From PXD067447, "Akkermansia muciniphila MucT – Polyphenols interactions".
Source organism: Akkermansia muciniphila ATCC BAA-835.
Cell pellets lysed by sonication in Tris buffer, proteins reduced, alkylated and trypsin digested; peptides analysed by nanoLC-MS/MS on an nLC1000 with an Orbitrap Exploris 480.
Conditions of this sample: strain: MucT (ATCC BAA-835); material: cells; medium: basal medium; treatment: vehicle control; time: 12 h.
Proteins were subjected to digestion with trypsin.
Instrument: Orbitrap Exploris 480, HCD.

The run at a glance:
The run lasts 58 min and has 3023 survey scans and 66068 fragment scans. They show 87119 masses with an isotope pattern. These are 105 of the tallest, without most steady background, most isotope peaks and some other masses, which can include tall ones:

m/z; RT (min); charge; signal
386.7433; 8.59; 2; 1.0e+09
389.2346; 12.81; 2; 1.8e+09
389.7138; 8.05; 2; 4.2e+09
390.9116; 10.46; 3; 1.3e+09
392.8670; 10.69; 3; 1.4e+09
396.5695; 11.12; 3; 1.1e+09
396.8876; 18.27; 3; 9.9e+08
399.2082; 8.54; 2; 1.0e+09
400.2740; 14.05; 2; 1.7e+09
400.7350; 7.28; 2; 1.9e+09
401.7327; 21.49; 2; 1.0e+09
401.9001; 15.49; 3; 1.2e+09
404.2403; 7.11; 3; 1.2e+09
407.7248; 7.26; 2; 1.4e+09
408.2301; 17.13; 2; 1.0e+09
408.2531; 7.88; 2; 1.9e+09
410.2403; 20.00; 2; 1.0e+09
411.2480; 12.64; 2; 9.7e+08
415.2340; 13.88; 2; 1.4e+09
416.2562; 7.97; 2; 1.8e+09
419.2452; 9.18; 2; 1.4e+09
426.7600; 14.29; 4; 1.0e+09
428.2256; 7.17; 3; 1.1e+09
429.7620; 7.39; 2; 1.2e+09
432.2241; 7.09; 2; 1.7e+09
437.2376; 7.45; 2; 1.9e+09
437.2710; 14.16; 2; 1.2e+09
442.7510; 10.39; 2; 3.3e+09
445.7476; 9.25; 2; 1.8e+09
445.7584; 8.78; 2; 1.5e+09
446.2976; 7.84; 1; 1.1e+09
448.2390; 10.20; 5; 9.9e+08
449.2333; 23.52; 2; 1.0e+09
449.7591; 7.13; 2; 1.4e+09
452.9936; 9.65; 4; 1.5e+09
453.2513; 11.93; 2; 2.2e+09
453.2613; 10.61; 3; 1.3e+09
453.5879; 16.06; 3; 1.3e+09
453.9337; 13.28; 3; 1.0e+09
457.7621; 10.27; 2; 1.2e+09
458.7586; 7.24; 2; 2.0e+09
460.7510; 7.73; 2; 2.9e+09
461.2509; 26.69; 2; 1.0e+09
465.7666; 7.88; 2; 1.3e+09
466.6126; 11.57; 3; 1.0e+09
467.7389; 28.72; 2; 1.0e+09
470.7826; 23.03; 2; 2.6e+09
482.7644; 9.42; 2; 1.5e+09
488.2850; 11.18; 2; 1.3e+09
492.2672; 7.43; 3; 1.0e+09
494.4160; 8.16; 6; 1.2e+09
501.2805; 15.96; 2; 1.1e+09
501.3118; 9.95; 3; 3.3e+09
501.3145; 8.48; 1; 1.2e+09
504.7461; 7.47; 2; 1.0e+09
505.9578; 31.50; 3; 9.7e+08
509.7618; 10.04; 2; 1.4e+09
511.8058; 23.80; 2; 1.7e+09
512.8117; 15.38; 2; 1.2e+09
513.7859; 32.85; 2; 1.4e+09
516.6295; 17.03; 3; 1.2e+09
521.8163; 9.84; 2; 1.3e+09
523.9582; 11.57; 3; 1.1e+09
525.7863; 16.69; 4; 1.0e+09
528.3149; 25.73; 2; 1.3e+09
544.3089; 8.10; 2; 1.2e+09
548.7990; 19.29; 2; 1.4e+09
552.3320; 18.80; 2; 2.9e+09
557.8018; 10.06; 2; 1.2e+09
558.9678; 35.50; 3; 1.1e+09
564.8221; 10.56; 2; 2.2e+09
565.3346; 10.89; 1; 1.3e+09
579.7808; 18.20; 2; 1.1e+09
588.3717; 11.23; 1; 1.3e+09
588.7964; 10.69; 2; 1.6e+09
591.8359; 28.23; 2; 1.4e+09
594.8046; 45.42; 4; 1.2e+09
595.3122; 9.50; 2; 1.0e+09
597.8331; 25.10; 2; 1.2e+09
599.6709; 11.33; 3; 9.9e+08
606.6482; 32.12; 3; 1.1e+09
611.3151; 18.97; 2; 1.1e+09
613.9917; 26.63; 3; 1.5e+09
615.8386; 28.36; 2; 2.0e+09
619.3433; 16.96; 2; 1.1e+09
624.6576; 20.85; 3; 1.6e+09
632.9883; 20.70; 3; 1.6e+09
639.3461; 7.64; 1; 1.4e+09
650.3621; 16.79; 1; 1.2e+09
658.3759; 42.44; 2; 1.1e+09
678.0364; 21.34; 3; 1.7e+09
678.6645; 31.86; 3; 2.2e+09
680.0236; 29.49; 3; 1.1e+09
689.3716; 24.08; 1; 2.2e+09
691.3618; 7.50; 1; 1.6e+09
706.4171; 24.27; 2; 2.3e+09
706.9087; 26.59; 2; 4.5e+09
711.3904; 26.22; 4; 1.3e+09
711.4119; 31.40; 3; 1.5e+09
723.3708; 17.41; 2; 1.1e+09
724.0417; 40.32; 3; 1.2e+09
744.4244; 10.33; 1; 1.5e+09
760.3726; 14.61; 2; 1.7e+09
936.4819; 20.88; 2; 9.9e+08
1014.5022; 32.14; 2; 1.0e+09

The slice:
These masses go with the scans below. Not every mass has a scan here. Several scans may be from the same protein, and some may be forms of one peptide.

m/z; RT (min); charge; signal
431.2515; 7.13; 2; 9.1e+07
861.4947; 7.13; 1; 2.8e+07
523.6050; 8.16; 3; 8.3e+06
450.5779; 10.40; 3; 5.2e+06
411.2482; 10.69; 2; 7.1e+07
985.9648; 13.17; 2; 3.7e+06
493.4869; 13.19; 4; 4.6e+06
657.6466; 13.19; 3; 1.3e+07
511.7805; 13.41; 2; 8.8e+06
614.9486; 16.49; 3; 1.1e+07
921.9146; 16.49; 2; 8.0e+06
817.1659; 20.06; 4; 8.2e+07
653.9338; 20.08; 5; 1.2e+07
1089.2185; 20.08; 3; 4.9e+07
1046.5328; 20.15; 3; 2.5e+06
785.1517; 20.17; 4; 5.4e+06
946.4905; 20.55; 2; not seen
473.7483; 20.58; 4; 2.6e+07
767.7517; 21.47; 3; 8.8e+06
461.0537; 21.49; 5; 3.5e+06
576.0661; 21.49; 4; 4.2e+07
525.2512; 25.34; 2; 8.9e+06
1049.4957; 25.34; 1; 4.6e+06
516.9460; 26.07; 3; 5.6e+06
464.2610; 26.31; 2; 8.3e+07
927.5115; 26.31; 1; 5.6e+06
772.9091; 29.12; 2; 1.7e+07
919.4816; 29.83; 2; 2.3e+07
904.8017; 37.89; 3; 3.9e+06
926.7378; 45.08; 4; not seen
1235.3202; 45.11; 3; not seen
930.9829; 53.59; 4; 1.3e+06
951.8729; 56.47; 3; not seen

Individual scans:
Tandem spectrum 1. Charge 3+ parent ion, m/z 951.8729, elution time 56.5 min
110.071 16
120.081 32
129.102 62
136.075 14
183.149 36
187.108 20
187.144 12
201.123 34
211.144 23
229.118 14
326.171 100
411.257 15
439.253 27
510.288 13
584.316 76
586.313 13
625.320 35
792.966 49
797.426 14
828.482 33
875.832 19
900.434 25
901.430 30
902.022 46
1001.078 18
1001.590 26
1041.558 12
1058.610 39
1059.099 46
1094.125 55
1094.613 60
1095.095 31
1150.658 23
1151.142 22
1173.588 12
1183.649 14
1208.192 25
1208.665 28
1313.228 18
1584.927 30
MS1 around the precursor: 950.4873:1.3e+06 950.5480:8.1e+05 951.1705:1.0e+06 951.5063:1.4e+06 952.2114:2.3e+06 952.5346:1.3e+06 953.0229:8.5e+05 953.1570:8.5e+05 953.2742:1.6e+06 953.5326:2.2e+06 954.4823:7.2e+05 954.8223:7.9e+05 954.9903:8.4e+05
Matched peaks:
1584.927 → y(14)
792.966 → y(14)²⁺
828.482 → y(15)²⁺ +A
902.022 → y(16)²⁺ +F
1001.078 → y(18)²⁺ +VV
1058.610 → y(19)²⁺ +D
1094.125 → y(20)²⁺ +A
1150.658 → y(21)²⁺ +I
1208.192 → y(22)²⁺ +D
1313.228 → y(24)²⁺ +PL
875.832 → y(24)³⁺
229.118 → b(2) +EV
326.171 → b(3) +P
439.253 → b(4) +L
129.102 → y(1)-H2O
201.123 → a(2)
183.149 → int. PL-CO
211.144 → int. PL
625.320 → int. PLDIAD
120.081 → imm F
Likeliest peptide: EVPLDIADVVFAPIATAQFVLNRQVK (confidence 90%)

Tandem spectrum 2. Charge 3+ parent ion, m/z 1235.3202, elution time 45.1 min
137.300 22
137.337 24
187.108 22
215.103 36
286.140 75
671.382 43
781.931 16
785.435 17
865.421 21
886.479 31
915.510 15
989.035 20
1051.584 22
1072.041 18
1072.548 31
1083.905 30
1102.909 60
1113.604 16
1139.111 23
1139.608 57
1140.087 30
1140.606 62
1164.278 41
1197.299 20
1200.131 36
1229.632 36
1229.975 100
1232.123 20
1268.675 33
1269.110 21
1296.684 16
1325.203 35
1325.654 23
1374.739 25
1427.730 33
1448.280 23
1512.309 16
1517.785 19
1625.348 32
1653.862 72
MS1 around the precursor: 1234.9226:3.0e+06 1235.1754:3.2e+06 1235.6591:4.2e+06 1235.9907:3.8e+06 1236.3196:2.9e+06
Matched peaks:
671.382 → y(7)
785.435 → y(8) +N
886.479 → y(9) +T
1113.604 → y(11) +NL
1427.730 → y(14) +GQE
1072.041 → y(21)²⁺
215.103 → b(2) +DV
286.140 → b(3) +A
1139.111 → b(21)²⁺
187.108 → a(2)
1229.632 → precursor-NH3³⁺
1072.548 → y(21)²⁺ M+1
1139.608 → b(21)²⁺ M+1
1229.975 → precursor-NH3³⁺ M+1
Likeliest peptide: DVALGPEQFVLHRVPGLFSVDGQENLTNPAGLTGR (confidence 60%)

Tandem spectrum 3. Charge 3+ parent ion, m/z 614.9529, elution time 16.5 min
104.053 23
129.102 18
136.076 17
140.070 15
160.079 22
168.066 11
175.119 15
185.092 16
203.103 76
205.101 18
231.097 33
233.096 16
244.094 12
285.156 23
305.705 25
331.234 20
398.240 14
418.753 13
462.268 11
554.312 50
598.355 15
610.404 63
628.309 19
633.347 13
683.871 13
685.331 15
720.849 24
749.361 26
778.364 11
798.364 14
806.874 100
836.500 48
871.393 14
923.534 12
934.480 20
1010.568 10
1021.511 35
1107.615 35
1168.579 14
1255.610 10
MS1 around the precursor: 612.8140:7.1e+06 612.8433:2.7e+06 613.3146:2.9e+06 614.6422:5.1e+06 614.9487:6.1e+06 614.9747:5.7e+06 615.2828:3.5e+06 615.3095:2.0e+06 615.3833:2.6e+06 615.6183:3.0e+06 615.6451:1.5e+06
Matched peaks:
175.119 → y(1) +R
749.361 → y(6)
934.480 → y(8) +GK
1021.511 → y(9) +S
1168.579 → y(10) +F
1255.610 → y(11) +S
628.309 → y(11)²⁺
685.331 → y(12)²⁺ +N
720.849 → y(13)²⁺ +A
778.364 → y(14)²⁺ +D
806.874 → y(15)²⁺ +G
871.393 → y(16)²⁺ +E
231.097 → b(2) +TE
798.364 → y(15)-NH3²⁺
203.103 → a(2)
244.094 → int. NE
104.053 → imm M
Likeliest peptide: TEGDANSFSGKTNEMVR (confidence 90%)
Probably co-isolated: MTDQTGTPSSPEPPKLR [z=3] - b(2) 233.096, y(5) 610.404, y(7) 836.500, y(8) 923.534, y(9) 1010.568, y(10) 1107.615

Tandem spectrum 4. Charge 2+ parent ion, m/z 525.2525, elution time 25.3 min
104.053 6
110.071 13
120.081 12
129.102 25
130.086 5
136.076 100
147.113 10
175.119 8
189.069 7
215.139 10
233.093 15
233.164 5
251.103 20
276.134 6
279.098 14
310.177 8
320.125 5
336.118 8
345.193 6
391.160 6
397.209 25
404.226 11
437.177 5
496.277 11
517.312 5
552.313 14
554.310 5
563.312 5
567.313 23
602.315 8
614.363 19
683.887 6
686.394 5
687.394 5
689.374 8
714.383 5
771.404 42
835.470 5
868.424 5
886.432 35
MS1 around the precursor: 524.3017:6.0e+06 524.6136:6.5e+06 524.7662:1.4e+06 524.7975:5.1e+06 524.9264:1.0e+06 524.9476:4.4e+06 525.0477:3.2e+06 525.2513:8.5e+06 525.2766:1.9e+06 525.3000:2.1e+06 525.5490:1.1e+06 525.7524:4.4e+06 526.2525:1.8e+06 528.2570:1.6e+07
Matched peaks:
147.113 → y(1) +K
310.177 → y(2) +Y
397.209 → y(3) +S
496.277 → y(4) +V
567.313 → y(5) +A
714.383 → y(6) +F
771.404 → y(7) +G
886.432 → y(8) +D
279.098 → b(2) +YD
336.118 → b(3) +G
129.102 → y(1)-H2O
130.086 → y(1)-NH3
868.424 → y(8)-H2O
251.103 → a(2)
276.134 → int. GFA
320.125 → int. DGF
391.160 → int. DGFA
120.081 → imm F
136.076 → imm Y
Likeliest peptide: YDGFAVSYK (confidence 99%)

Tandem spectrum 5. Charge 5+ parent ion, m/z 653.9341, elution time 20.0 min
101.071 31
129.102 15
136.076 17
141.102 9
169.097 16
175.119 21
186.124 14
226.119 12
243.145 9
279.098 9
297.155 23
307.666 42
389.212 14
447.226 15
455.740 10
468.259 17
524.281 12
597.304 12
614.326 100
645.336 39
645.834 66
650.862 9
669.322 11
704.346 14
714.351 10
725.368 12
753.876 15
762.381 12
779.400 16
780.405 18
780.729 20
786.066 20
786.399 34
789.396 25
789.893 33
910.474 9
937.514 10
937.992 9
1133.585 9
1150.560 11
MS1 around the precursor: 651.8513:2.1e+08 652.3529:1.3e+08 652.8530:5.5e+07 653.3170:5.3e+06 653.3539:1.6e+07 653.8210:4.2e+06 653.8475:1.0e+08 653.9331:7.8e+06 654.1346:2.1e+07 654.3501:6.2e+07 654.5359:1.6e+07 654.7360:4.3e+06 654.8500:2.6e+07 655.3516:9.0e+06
Matched peaks:
389.212 → y(3) +NKQ
614.326 → y(5) +PQ
307.666 → y(5)²⁺
910.474 → y(8) +PAQ
455.740 → y(8)²⁺
279.098 → b(2) +YD
704.346 → b(13)²⁺
753.876 → b(14)²⁺ +V
789.396 → b(15)²⁺ +A
762.381 → b(22)³⁺
786.066 → b(23)³⁺ +A
597.304 → y(5)-NH3
725.368 → y(6)-NH3
447.226 → y(8)-NH3²⁺
141.102 → int. PA-CO
169.097 → int. PA
226.119 → int. QP
243.145 → int. NK
297.155 → int. QAP
468.259 → int. PQNK
101.071 → imm Q
136.076 → imm Y
786.399 → b(23)³⁺ M+1
789.893 → b(15)²⁺ M+1
Likeliest peptide: YDGFAVSYKHPAAVAPAKAPDQAPAQPQNKQ (confidence 90%)

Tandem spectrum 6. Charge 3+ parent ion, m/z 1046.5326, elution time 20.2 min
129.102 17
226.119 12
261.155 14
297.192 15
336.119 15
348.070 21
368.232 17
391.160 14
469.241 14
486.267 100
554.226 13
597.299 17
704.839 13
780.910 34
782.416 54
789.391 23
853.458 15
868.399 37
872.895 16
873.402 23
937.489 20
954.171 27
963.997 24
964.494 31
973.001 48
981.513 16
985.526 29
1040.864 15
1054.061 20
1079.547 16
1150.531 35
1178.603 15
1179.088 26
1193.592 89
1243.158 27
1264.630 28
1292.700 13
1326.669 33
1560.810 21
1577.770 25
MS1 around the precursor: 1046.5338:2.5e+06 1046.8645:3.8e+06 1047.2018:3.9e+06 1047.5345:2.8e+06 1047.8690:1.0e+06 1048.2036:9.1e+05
Compared with scan 5, this peptide measures about 128.06 Da lighter. The peaks in common include that scan's b(15)²⁺. Moved by the same mass: scan 5's y(3) to 261.155 (y(2) here), y(5) to 486.267 (y(4) here), y(8) to 782.416 (y(7) here).
Matched peaks:
261.155 → y(2) +NK
486.267 → y(4) +PQ
782.416 → y(7) +PAQ
853.458 → y(8) +A
981.513 → y(9) +Q
1193.592 → y(11) +PD
597.299 → y(11)²⁺
1264.630 → y(12) +A
1560.810 → y(15) +PAK
780.910 → y(15)²⁺
985.526 → y(20)²⁺
1054.061 → y(21)²⁺ +H
1243.158 → y(24)²⁺ +SYK
1292.700 → y(25)²⁺ +V
336.119 → b(3) +YDG
554.226 → b(5) +FA
1577.770 → b(15)
789.391 → b(15)²⁺
937.489 → b(18)²⁺ +PAK
973.001 → b(19)²⁺ +A
1178.603 → b(23)²⁺
1326.669 → b(26)²⁺ +PAQ
129.102 → y(1)-H2O
469.241 → y(4)-NH3
964.494 → y(9)-NH3
1150.531 → b(10)-H2O
963.997 → b(19)-H2O²⁺
1040.864 → precursor-NH3³⁺
226.119 → int. QP
297.192 → int. PAK
368.232 → int. APAK
391.160 → int. DGFA
Likeliest peptide: YDGFAVSYKHPAAVAPAKAPDQAPAQPQNK (confidence 90%)

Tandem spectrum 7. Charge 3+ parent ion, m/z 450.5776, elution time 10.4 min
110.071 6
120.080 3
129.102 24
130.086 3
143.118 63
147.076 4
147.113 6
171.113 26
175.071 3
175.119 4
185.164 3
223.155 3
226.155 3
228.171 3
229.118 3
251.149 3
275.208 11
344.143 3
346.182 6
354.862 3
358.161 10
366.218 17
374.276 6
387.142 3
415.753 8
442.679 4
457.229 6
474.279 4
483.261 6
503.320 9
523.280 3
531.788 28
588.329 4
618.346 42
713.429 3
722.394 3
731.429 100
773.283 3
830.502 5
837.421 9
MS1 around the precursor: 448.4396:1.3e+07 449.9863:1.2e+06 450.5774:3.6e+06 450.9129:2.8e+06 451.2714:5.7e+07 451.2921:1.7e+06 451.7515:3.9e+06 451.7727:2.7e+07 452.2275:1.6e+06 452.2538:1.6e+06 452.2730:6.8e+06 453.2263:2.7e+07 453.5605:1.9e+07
Matched peaks:
175.119 → y(1) +R
346.182 → y(3) +GN
474.279 → y(4) +K
722.394 → y(6) +TF
837.421 → y(7) +D
483.261 → y(8)²⁺ +K
531.788 → y(9)²⁺ +P
354.862 → y(9)³⁺
588.329 → y(10)²⁺ +L
175.071 → b(2) +SS
147.076 → a(2)
120.080 → imm F
Likeliest peptide: SSLPKDTFKGNR (confidence 99%)
Probably co-isolated: AVIDEVKK [z=2] - y(1) 147.113, b(2) 171.113, y(2) 275.208, y(3) 374.276, y(4) 503.320, y(5) 618.346, y(6) 731.429, y(7) 830.502

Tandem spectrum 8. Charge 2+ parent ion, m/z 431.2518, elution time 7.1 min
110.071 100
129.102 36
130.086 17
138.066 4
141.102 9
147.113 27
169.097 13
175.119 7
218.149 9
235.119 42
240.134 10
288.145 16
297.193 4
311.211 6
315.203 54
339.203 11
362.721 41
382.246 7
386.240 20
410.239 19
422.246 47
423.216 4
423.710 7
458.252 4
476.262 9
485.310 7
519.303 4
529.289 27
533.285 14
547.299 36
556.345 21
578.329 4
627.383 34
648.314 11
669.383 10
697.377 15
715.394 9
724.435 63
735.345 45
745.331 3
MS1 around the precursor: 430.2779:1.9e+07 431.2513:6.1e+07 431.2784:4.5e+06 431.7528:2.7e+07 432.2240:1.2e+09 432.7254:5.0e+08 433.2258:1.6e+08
Matched peaks:
147.113 → y(1) +K
218.149 → y(2) +A
315.203 → y(3) +P
386.240 → y(4) +A
485.310 → y(5) +V
556.345 → y(6) +A
627.383 → y(7) +A
724.435 → y(8) +P
362.721 → y(8)²⁺
235.119 → b(2) +HP
476.262 → b(5) +AAV
547.299 → b(6) +A
715.394 → b(8) +PA
129.102 → y(1)-H2O
130.086 → y(1)-NH3
297.193 → y(3)-H2O
288.145 → b(3)-H2O
458.252 → b(5)-H2O
529.289 → b(6)-H2O
697.377 → b(8)-H2O
519.303 → a(6)
422.246 → precursor-H2O²⁺
141.102 → int. PA-CO
169.097 → int. PA
240.134 → int. PAA
339.203 → int. PAAV
410.239 → int. PAAVA
110.071 → imm H
Likeliest peptide: HPAAVAPAK (confidence 99%)

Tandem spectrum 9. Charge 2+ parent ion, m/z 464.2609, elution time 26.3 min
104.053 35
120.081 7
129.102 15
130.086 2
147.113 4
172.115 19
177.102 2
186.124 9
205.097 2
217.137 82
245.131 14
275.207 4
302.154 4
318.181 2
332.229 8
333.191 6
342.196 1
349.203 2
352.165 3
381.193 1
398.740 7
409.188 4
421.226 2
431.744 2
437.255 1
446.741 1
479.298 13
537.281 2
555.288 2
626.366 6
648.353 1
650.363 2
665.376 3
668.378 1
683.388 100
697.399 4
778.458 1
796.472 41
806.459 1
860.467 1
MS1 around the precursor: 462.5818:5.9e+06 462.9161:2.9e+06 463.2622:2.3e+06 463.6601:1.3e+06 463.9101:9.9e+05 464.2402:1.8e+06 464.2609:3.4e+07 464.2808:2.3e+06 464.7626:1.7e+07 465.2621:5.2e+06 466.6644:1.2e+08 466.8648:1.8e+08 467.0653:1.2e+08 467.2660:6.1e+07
Matched peaks:
147.113 → y(1) +K
275.207 → y(2) +K
332.229 → y(3) +G
479.298 → y(4) +F
626.366 → y(5) +F
683.388 → y(6) +G
342.196 → y(6)²⁺
796.472 → y(7) +L
398.740 → y(7)²⁺
245.131 → b(2) +ML
302.154 → b(3) +G
129.102 → y(1)-H2O
130.086 → y(1)-NH3
217.137 → a(2)
177.102 → int. GF-CO
186.124 → int. GK
205.097 → int. GF
318.181 → int. LGF
333.191 → int. FGK
352.165 → int. GFF
409.188 → int. GFFG
104.053 → imm M
120.081 → imm F
Likeliest peptide: MLGFFGKK (confidence 99%)

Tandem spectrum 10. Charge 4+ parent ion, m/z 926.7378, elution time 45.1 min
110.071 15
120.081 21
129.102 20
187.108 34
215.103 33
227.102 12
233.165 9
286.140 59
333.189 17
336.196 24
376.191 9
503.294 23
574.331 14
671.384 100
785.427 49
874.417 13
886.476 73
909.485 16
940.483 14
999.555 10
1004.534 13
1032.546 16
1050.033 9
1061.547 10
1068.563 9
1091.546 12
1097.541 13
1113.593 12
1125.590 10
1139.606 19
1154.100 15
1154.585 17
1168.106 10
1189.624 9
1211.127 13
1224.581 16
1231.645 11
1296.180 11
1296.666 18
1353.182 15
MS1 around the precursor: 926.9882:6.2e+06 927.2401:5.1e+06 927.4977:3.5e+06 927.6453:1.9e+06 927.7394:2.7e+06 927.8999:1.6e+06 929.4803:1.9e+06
Matched peaks:
333.189 → y(3) +TGR
503.294 → y(5) +GL
574.331 → y(6) +A
671.384 → y(7) +P
336.196 → y(7)²⁺
785.427 → y(8) +N
886.476 → y(9) +T
999.555 → y(10) +L
1113.593 → y(11) +N
215.103 → b(2) +DV
286.140 → b(3) +A
1231.645 → b(23)²⁺
1353.182 → b(25)²⁺ +EN
187.108 → a(2)
227.102 → int. PE
110.071 → imm H
120.081 → imm F
Likeliest peptide: DVALGPEQFVLHRVPGLFSVDGQENLTNPAGLTGR (confidence 90%)

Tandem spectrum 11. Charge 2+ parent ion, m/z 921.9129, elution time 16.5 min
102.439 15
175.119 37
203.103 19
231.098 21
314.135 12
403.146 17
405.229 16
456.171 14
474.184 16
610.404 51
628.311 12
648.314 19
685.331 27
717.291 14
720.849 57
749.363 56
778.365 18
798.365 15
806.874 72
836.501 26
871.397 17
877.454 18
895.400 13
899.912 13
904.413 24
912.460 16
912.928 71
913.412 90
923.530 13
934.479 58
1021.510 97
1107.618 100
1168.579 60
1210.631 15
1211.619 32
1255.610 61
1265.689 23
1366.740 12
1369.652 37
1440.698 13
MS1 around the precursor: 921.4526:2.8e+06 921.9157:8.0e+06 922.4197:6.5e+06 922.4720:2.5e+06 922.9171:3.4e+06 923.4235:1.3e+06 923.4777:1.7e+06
Same neutral mass as scan 3, at another charge and at about the same time. Shared peaks include that scan's y(10), y(11), y(11)²⁺, y(12)²⁺, y(13)²⁺, y(14)²⁺, y(15)²⁺ and y(16)²⁺.
Matched peaks:
175.119 → y(1) +R
405.229 → y(3) +MV
648.314 → y(5) +NE
749.363 → y(6) +T
877.454 → y(7) +K
934.479 → y(8) +G
1021.510 → y(9) +S
1168.579 → y(10) +F
1255.610 → y(11) +S
628.311 → y(11)²⁺
1369.652 → y(12) +N
685.331 → y(12)²⁺
1440.698 → y(13) +A
720.849 → y(13)²⁺
778.365 → y(14)²⁺ +D
806.874 → y(15)²⁺ +G
871.397 → y(16)²⁺ +E
231.098 → b(2) +TE
403.146 → b(4) +GD
474.184 → b(5) +A
798.365 → y(15)-NH3²⁺
456.171 → b(5)-H2O
203.103 → a(2)
913.412 → precursor-NH3²⁺
Likeliest peptide: TEGDANSFSGKTNEMVR (confidence 90%)
Probably co-isolated: MTDQTGTPSSPEPPKLR [z=2] - y(5) 610.404, y(7) 836.501, y(8) 923.530, y(10) 1107.618, y(12) 1265.689, y(13) 1366.740

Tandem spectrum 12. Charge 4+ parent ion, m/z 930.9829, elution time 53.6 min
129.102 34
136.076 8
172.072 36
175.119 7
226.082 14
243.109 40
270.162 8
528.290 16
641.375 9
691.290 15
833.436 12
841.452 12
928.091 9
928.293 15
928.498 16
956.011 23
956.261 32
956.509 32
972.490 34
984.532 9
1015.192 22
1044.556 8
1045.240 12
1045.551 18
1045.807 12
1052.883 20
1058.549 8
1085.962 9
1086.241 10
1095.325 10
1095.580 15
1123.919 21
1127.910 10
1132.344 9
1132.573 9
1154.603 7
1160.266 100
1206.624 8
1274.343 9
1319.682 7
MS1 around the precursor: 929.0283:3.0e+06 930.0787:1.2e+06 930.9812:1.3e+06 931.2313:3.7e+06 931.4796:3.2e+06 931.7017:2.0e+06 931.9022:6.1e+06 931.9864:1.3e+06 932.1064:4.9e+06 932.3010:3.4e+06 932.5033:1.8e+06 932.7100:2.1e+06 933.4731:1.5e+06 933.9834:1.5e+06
Matched peaks:
175.119 → y(1) +R
528.290 → y(4) +PQQ
641.375 → y(5) +L
841.452 → y(7) +AE
1044.556 → y(27)³⁺
1127.910 → y(29)³⁺ +SY
1160.266 → y(30)³⁺ +P
172.072 → b(2) +NG
243.109 → b(3) +A
226.082 → b(3)-NH3
691.290 → int. PSYLDD
136.076 → imm Y
Likeliest peptide: NGAPSYLDDPRYCTAIGLIRYAQILDAELPQQR (confidence 90%)

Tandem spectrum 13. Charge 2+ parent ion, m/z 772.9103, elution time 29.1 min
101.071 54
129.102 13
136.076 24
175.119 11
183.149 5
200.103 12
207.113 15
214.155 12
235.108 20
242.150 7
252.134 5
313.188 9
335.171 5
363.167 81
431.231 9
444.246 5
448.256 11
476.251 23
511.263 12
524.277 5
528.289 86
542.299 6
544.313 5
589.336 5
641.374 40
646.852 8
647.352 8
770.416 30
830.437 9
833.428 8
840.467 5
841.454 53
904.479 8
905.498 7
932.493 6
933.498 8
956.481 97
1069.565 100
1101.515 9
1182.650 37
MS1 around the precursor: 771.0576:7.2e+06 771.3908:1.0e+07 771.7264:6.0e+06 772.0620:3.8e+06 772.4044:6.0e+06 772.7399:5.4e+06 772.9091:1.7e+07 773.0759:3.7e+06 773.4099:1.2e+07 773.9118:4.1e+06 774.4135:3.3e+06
Compared with scan 12, the neutral mass is about 2176.10 Da lighter. The peaks in common include that scan's y(1), y(4), y(5) and y(7).
Matched peaks:
175.119 → y(1) +R
528.289 → y(4) +PQQ
641.374 → y(5) +L
770.416 → y(6) +E
841.454 → y(7) +A
956.481 → y(8) +D
1069.565 → y(9) +L
1182.650 → y(10) +I
235.108 → b(2) +YA
363.167 → b(3) +Q
476.251 → b(4) +I
589.336 → b(5) +L
511.263 → y(4)-NH3
646.852 → y(11)-H2O²⁺
207.113 → a(2)
335.171 → a(3)
448.256 → a(4)
200.103 → int. AQ
214.155 → int. QI-CO
242.150 → int. QI
313.188 → int. AQI
101.071 → imm Q
136.076 → imm Y
647.352 → y(11)-H2O²⁺ M+1
Likeliest peptide: YAQILDAELPQQR (confidence 99%)

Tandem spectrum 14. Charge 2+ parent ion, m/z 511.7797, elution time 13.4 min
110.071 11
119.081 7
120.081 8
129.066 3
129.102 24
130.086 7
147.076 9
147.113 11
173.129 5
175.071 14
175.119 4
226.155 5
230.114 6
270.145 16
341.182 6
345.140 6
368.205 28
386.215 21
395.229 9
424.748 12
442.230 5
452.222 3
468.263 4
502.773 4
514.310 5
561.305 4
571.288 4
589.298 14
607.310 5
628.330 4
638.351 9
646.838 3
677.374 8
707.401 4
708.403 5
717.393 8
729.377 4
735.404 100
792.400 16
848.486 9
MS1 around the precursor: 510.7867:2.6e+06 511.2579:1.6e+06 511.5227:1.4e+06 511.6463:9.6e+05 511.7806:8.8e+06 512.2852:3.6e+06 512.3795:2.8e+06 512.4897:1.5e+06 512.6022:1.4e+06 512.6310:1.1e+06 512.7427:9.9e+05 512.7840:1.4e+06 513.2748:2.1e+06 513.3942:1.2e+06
Relative to scan 7, this peptide measures about 327.17 Da lighter. Recurring here: scan 7's b(2). Moved by the same mass, divided by the ion's charge: that scan's y(4) to 147.113 (y(1) here), y(6) to 395.229 (y(3) here), y(9)²⁺ to 368.205 (y(6)²⁺ here), y(10)²⁺ to 424.748 (y(7)²⁺ here).
Matched peaks:
147.113 → y(1) +K
395.229 → y(3) +TF
638.351 → y(5) +KD
735.404 → y(6) +P
368.205 → y(6)²⁺
848.486 → y(7) +L
424.748 → y(7)²⁺
468.263 → y(8)²⁺ +S
175.071 → b(2) +SS
628.330 → b(6)
729.377 → b(7) +T
129.102 → y(1)-H2O
130.086 → y(1)-NH3
717.393 → y(6)-H2O
270.145 → b(3)-H2O
147.076 → a(2)
502.773 → precursor-H2O²⁺
226.155 → int. PK
341.182 → int. PKD
442.230 → int. PKDT
589.298 → int. PKDTF
120.081 → imm F
Likeliest peptide: SSLPKDTFK (confidence 99%)

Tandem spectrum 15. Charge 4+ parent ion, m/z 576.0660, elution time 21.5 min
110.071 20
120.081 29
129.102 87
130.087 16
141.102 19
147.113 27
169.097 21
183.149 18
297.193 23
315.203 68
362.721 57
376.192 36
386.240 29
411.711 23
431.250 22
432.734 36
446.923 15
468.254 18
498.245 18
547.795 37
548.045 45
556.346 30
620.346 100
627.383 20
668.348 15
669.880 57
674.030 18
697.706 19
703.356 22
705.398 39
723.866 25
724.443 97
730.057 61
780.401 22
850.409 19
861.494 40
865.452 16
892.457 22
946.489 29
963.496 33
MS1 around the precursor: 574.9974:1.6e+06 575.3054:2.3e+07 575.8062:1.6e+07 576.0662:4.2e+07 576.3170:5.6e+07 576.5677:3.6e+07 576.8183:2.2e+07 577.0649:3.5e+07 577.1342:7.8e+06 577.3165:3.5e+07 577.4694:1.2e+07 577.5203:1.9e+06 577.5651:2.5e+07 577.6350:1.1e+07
Compared with scan 8, the neutral mass is about 1439.75 Da heavier. Recurring here: that scan's y(1), y(3), y(4), y(6), y(7), y(8) and y(8)²⁺.
Matched peaks:
147.113 → y(1) +K
315.203 → y(3) +PA
386.240 → y(4) +A
556.346 → y(6) +AV
627.383 → y(7) +A
724.443 → y(8) +P
362.721 → y(8)²⁺
861.494 → y(9) +H
431.250 → y(9)²⁺
620.346 → y(12)²⁺ +SYK
669.880 → y(13)²⁺ +V
446.923 → y(13)³⁺
705.398 → y(14)²⁺ +A
946.489 → y(18)²⁺
674.030 → y(19)³⁺ +K
697.706 → y(20)³⁺ +A
730.057 → y(21)³⁺ +P
547.795 → y(21)⁴⁺
892.457 → b(8)
963.496 → b(9) +A
129.102 → y(1)-H2O
130.087 → y(1)-NH3
297.193 → y(3)-H2O
780.401 → b(14)-H2O²⁺
183.149 → a(2)
141.102 → int. PA-CO
169.097 → int. PA
110.071 → imm H
120.081 → imm F
548.045 → y(21)⁴⁺ M+1
Likeliest peptide: LPAKYDGFAVSYKHPAAVAPAK (confidence 99%)

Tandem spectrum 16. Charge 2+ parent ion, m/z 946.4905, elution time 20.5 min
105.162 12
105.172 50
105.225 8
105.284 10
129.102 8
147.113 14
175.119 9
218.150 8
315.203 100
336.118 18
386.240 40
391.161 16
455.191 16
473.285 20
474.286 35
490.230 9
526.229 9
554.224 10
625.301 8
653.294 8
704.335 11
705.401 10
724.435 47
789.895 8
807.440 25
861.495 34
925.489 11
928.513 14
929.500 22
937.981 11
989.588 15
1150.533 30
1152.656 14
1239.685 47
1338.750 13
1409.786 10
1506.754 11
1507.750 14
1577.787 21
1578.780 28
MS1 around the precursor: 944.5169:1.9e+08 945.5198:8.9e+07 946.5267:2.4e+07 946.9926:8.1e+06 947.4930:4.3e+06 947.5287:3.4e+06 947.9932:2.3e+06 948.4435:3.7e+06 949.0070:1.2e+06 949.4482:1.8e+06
Compared with scan 15, this peptide measures about 409.27 Da lighter. Recurring here: that scan's y(1), y(3), y(4), y(8), y(9) and y(14)²⁺. Shifted by that mass: scan 15's b(9) to 554.224 (b(5) here).
Matched peaks:
147.113 → y(1) +K
218.150 → y(2) +A
315.203 → y(3) +P
386.240 → y(4) +A
724.435 → y(8)
861.495 → y(9) +H
989.588 → y(10) +K
1152.656 → y(11) +Y
1239.685 → y(12) +S
1338.750 → y(13) +V
1409.786 → y(14) +A
705.401 → y(14)²⁺
807.440 → y(16)²⁺ +GF
336.118 → b(3) +YDG
554.224 → b(5) +FA
653.294 → b(6) +V
704.335 → b(13)²⁺
1506.754 → b(14) +V
1577.787 → b(15) +A
129.102 → y(1)-H2O
1150.533 → b(10)-H2O
526.229 → a(5)
625.301 → a(6)
937.981 → precursor-NH3²⁺
391.161 → int. DGFA
1507.750 → b(14) M+1
1578.780 → b(15) M+1
Likeliest peptide: YDGFAVSYKHPAAVAPAK (confidence 99%)

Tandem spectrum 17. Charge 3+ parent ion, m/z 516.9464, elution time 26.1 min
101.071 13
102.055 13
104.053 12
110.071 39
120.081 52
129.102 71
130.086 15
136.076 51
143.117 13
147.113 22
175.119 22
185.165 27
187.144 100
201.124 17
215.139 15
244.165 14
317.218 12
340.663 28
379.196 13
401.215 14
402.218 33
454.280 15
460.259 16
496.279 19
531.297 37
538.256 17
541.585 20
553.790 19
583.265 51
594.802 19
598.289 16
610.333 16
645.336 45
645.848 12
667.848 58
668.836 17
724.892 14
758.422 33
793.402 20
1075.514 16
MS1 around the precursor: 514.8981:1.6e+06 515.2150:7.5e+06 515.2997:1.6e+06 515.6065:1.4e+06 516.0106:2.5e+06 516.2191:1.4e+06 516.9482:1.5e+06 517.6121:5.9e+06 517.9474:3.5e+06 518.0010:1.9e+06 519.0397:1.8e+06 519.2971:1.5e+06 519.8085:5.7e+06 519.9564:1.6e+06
Matched peaks:
147.113 → y(1) +K
317.218 → y(3) +GI
454.280 → y(4) +H
496.279 → y(8)²⁺
553.790 → y(9)²⁺ +D
610.333 → y(10)²⁺ +I
667.848 → y(11)²⁺ +D
215.139 → b(2) +TL
129.102 → y(1)-H2O
130.086 → y(1)-NH3
187.144 → a(2)
110.071 → imm H
Likeliest peptide: TLDIDC[Propionamide]HIIHGIK (confidence 70%)

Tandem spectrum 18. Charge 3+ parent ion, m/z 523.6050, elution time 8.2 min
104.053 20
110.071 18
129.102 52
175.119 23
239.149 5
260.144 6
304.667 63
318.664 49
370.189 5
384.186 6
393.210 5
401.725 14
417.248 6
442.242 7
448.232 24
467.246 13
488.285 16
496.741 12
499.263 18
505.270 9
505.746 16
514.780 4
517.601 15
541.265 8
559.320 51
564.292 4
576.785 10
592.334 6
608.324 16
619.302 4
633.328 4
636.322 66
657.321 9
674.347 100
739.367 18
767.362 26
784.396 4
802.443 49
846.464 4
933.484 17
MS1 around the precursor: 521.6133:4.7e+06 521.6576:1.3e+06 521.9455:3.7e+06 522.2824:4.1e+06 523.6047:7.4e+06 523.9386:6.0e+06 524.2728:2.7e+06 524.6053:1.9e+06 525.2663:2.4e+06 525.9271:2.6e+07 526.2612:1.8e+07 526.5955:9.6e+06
Matched peaks:
175.119 → y(1) +R
417.248 → y(3) +IE
488.285 → y(4) +A
559.320 → y(5) +A
674.347 → y(6) +D
802.443 → y(7) +K
401.725 → y(7)²⁺
933.484 → y(8) +M
467.246 → y(8)²⁺
564.292 → y(10)²⁺ +GH
657.321 → y(12)²⁺ +GE
442.242 → b(4)
499.263 → b(5) +G
636.322 → b(6) +H
318.664 → b(6)²⁺
767.362 → b(7) +M
384.186 → b(7)²⁺
448.232 → b(8)²⁺ +K
505.746 → b(9)²⁺ +D
541.265 → b(10)²⁺ +A
576.785 → b(11)²⁺ +A
633.328 → b(12)²⁺ +I
393.210 → y(7)-NH3²⁺
239.149 → b(2)-NH3
496.741 → b(9)-H2O²⁺
608.324 → a(6)
739.367 → a(7)
517.601 → precursor-H2O³⁺
260.144 → int. MK
104.053 → imm M
110.071 → imm H
Likeliest peptide: VRGEGHMKDAAIER (confidence 99%)

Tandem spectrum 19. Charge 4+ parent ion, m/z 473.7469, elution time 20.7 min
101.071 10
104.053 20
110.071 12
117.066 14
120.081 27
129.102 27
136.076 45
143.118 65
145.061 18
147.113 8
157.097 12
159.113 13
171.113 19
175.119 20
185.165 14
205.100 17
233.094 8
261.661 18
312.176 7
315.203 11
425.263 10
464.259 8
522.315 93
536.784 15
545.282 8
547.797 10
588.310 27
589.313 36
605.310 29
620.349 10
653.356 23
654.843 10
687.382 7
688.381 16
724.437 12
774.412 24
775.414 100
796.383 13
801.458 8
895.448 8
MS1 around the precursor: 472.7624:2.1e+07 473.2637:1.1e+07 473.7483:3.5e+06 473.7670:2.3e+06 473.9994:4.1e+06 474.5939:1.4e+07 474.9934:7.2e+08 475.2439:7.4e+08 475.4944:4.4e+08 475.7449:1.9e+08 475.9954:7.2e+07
Same neutral mass as scan 16, at another charge and at about the same time. Recurring here: scan 16's y(1), y(3) and y(8).
Matched peaks:
147.113 → y(1) +K
315.203 → y(3) +PA
724.437 → y(8)
620.349 → y(12)²⁺
129.102 → y(1)-H2O
110.071 → imm H
120.081 → imm F
136.076 → imm Y
Likeliest peptide: YDGFAVSYKHPAAVAPAK (confidence 60%)

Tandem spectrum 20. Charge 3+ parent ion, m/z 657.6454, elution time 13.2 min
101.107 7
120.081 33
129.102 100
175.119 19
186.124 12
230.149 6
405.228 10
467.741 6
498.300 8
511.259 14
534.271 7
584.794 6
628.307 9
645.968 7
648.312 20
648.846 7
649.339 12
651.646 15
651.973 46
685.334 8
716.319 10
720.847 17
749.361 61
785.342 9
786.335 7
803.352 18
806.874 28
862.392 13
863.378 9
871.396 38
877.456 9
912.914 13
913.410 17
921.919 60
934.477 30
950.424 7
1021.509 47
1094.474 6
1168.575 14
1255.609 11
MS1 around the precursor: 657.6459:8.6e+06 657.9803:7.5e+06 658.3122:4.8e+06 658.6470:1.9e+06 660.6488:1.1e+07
Against scan 3, the neutral mass is about 128.08 Da heavier. Recurring here: that scan's y(9), y(10), y(11), y(11)²⁺, y(12)²⁺, y(13)²⁺, y(15)²⁺ and y(16)²⁺.
Matched peaks:
175.119 → y(1) +R
405.228 → y(3) +MV
534.271 → y(4) +E
648.312 → y(5) +N
749.361 → y(6) +T
877.456 → y(7) +K
934.477 → y(8) +G
467.741 → y(8)²⁺
1021.509 → y(9) +S
511.259 → y(9)²⁺
1168.575 → y(10) +F
584.794 → y(10)²⁺
1255.609 → y(11) +S
628.307 → y(11)²⁺
685.334 → y(12)²⁺ +N
720.847 → y(13)²⁺ +A
806.874 → y(15)²⁺ +GD
871.396 → y(16)²⁺ +E
921.919 → y(17)²⁺ +T
230.149 → b(2) +KT
716.319 → b(7)
803.352 → b(8) +S
950.424 → b(9) +F
1094.474 → b(11) +SG
862.392 → y(16)-H2O²⁺
912.914 → y(17)-H2O²⁺
913.410 → y(17)-NH3²⁺
785.342 → b(8)-H2O
101.107 → a(1)
651.646 → precursor-H2O³⁺
651.973 → precursor-NH3³⁺
186.124 → int. GK
120.081 → imm F
Likeliest peptide: KTEGDANSFSGKTNEMVR (confidence 99%)

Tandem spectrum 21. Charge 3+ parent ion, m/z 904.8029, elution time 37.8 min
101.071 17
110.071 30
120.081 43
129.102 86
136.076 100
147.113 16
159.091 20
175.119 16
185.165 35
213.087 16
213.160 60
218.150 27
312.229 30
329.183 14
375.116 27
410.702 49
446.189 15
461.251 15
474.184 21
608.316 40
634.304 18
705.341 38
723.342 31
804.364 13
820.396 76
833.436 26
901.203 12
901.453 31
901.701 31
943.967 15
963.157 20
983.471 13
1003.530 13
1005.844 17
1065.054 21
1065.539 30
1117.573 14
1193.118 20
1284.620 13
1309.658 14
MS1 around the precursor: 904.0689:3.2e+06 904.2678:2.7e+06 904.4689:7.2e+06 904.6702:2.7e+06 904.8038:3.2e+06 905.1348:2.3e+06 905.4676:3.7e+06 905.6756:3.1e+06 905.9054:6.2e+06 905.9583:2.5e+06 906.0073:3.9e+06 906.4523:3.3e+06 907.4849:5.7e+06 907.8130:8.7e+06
Matched peaks: none
Likeliest peptide: none found

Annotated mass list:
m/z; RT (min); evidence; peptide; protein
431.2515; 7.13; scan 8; HPAAVAPAK; Tetratricopeptide repeat protein (B2UP11)
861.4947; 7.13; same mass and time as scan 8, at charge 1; HPAAVAPAK; Tetratricopeptide repeat protein (B2UP11)
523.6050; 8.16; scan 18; VRGEGHMKDAAIER; ftsA
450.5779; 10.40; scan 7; SSLPKDTFKGNR; ftsA
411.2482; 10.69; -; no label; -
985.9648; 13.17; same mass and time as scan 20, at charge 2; KTEGDANSFSGKTNEMVR; ftsA
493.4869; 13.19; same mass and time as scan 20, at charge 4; KTEGDANSFSGKTNEMVR; ftsA
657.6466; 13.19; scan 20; KTEGDANSFSGKTNEMVR; ftsA
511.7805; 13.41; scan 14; SSLPKDTFK; ftsA
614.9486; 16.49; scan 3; TEGDANSFSGKTNEMVR; ftsA
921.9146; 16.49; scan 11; TEGDANSFSGKTNEMVR; ftsA
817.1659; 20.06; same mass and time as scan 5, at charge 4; YDGFAVSYKHPAAVAPAKAPDQAPAQPQNKQ; Tetratricopeptide repeat protein (B2UP11)
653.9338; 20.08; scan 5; YDGFAVSYKHPAAVAPAKAPDQAPAQPQNKQ; Tetratricopeptide repeat protein (B2UP11)
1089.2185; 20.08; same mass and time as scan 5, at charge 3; YDGFAVSYKHPAAVAPAKAPDQAPAQPQNKQ; Tetratricopeptide repeat protein (B2UP11)
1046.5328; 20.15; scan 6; YDGFAVSYKHPAAVAPAKAPDQAPAQPQNK; Tetratricopeptide repeat protein (B2UP11)
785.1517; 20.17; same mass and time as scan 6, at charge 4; YDGFAVSYKHPAAVAPAKAPDQAPAQPQNK; Tetratricopeptide repeat protein (B2UP11)
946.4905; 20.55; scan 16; YDGFAVSYKHPAAVAPAK; Tetratricopeptide repeat protein (B2UP11)
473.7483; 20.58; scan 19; YDGFAVSYKHPAAVAPAK (uncertain); Tetratricopeptide repeat protein (B2UP11), if the peptide is right
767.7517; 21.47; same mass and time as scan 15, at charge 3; LPAKYDGFAVSYKHPAAVAPAK; Tetratricopeptide repeat protein (B2UP11)
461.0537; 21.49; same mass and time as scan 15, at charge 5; LPAKYDGFAVSYKHPAAVAPAK; Tetratricopeptide repeat protein (B2UP11)
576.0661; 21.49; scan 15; LPAKYDGFAVSYKHPAAVAPAK; Tetratricopeptide repeat protein (B2UP11)
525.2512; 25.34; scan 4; YDGFAVSYK; Tetratricopeptide repeat protein (B2UP11)
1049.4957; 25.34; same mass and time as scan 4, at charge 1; YDGFAVSYK; Tetratricopeptide repeat protein (B2UP11)
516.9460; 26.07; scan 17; TLDIDC[Propionamide]HIIHGIK (uncertain); ftsA, if the peptide is right
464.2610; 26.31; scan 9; MLGFFGKK; ftsA
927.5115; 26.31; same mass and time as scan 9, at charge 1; MLGFFGKK; ftsA
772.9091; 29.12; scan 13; YAQILDAELPQQR; ftsA
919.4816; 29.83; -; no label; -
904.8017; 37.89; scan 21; no label; -
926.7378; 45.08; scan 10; DVALGPEQFVLHRVPGLFSVDGQENLTNPAGLTGR; ftsA
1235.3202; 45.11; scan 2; DVALGPEQFVLHRVPGLFSVDGQENLTNPAGLTGR (uncertain); ftsA, if the peptide is right
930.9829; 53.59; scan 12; NGAPSYLDDPRYCTAIGLIRYAQILDAELPQQR; ftsA
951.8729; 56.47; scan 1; EVPLDIADVVFAPIATAQFVLNRQVK; ftsA

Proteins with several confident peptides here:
- Scans 1, 3, 7, 9, 10, 11, 12, 13, 14, 18 and 20: 10 peptides of Cell division protein FtsA (ftsA, B2ULV3). These scans cover residues 117-151, 176-201, 258-289, 309-320, 356-388 and 394-401 of its 403 residues. Scans 2 and 17 may belong here too.
- Scans 4, 5, 6, 8, 15 and 16: 6 peptides of Tetratricopeptide repeat protein (Amuc_0543, B2UP11). These scans cover residues 306-340 of its 340 residues. Scan 19 may belong here too.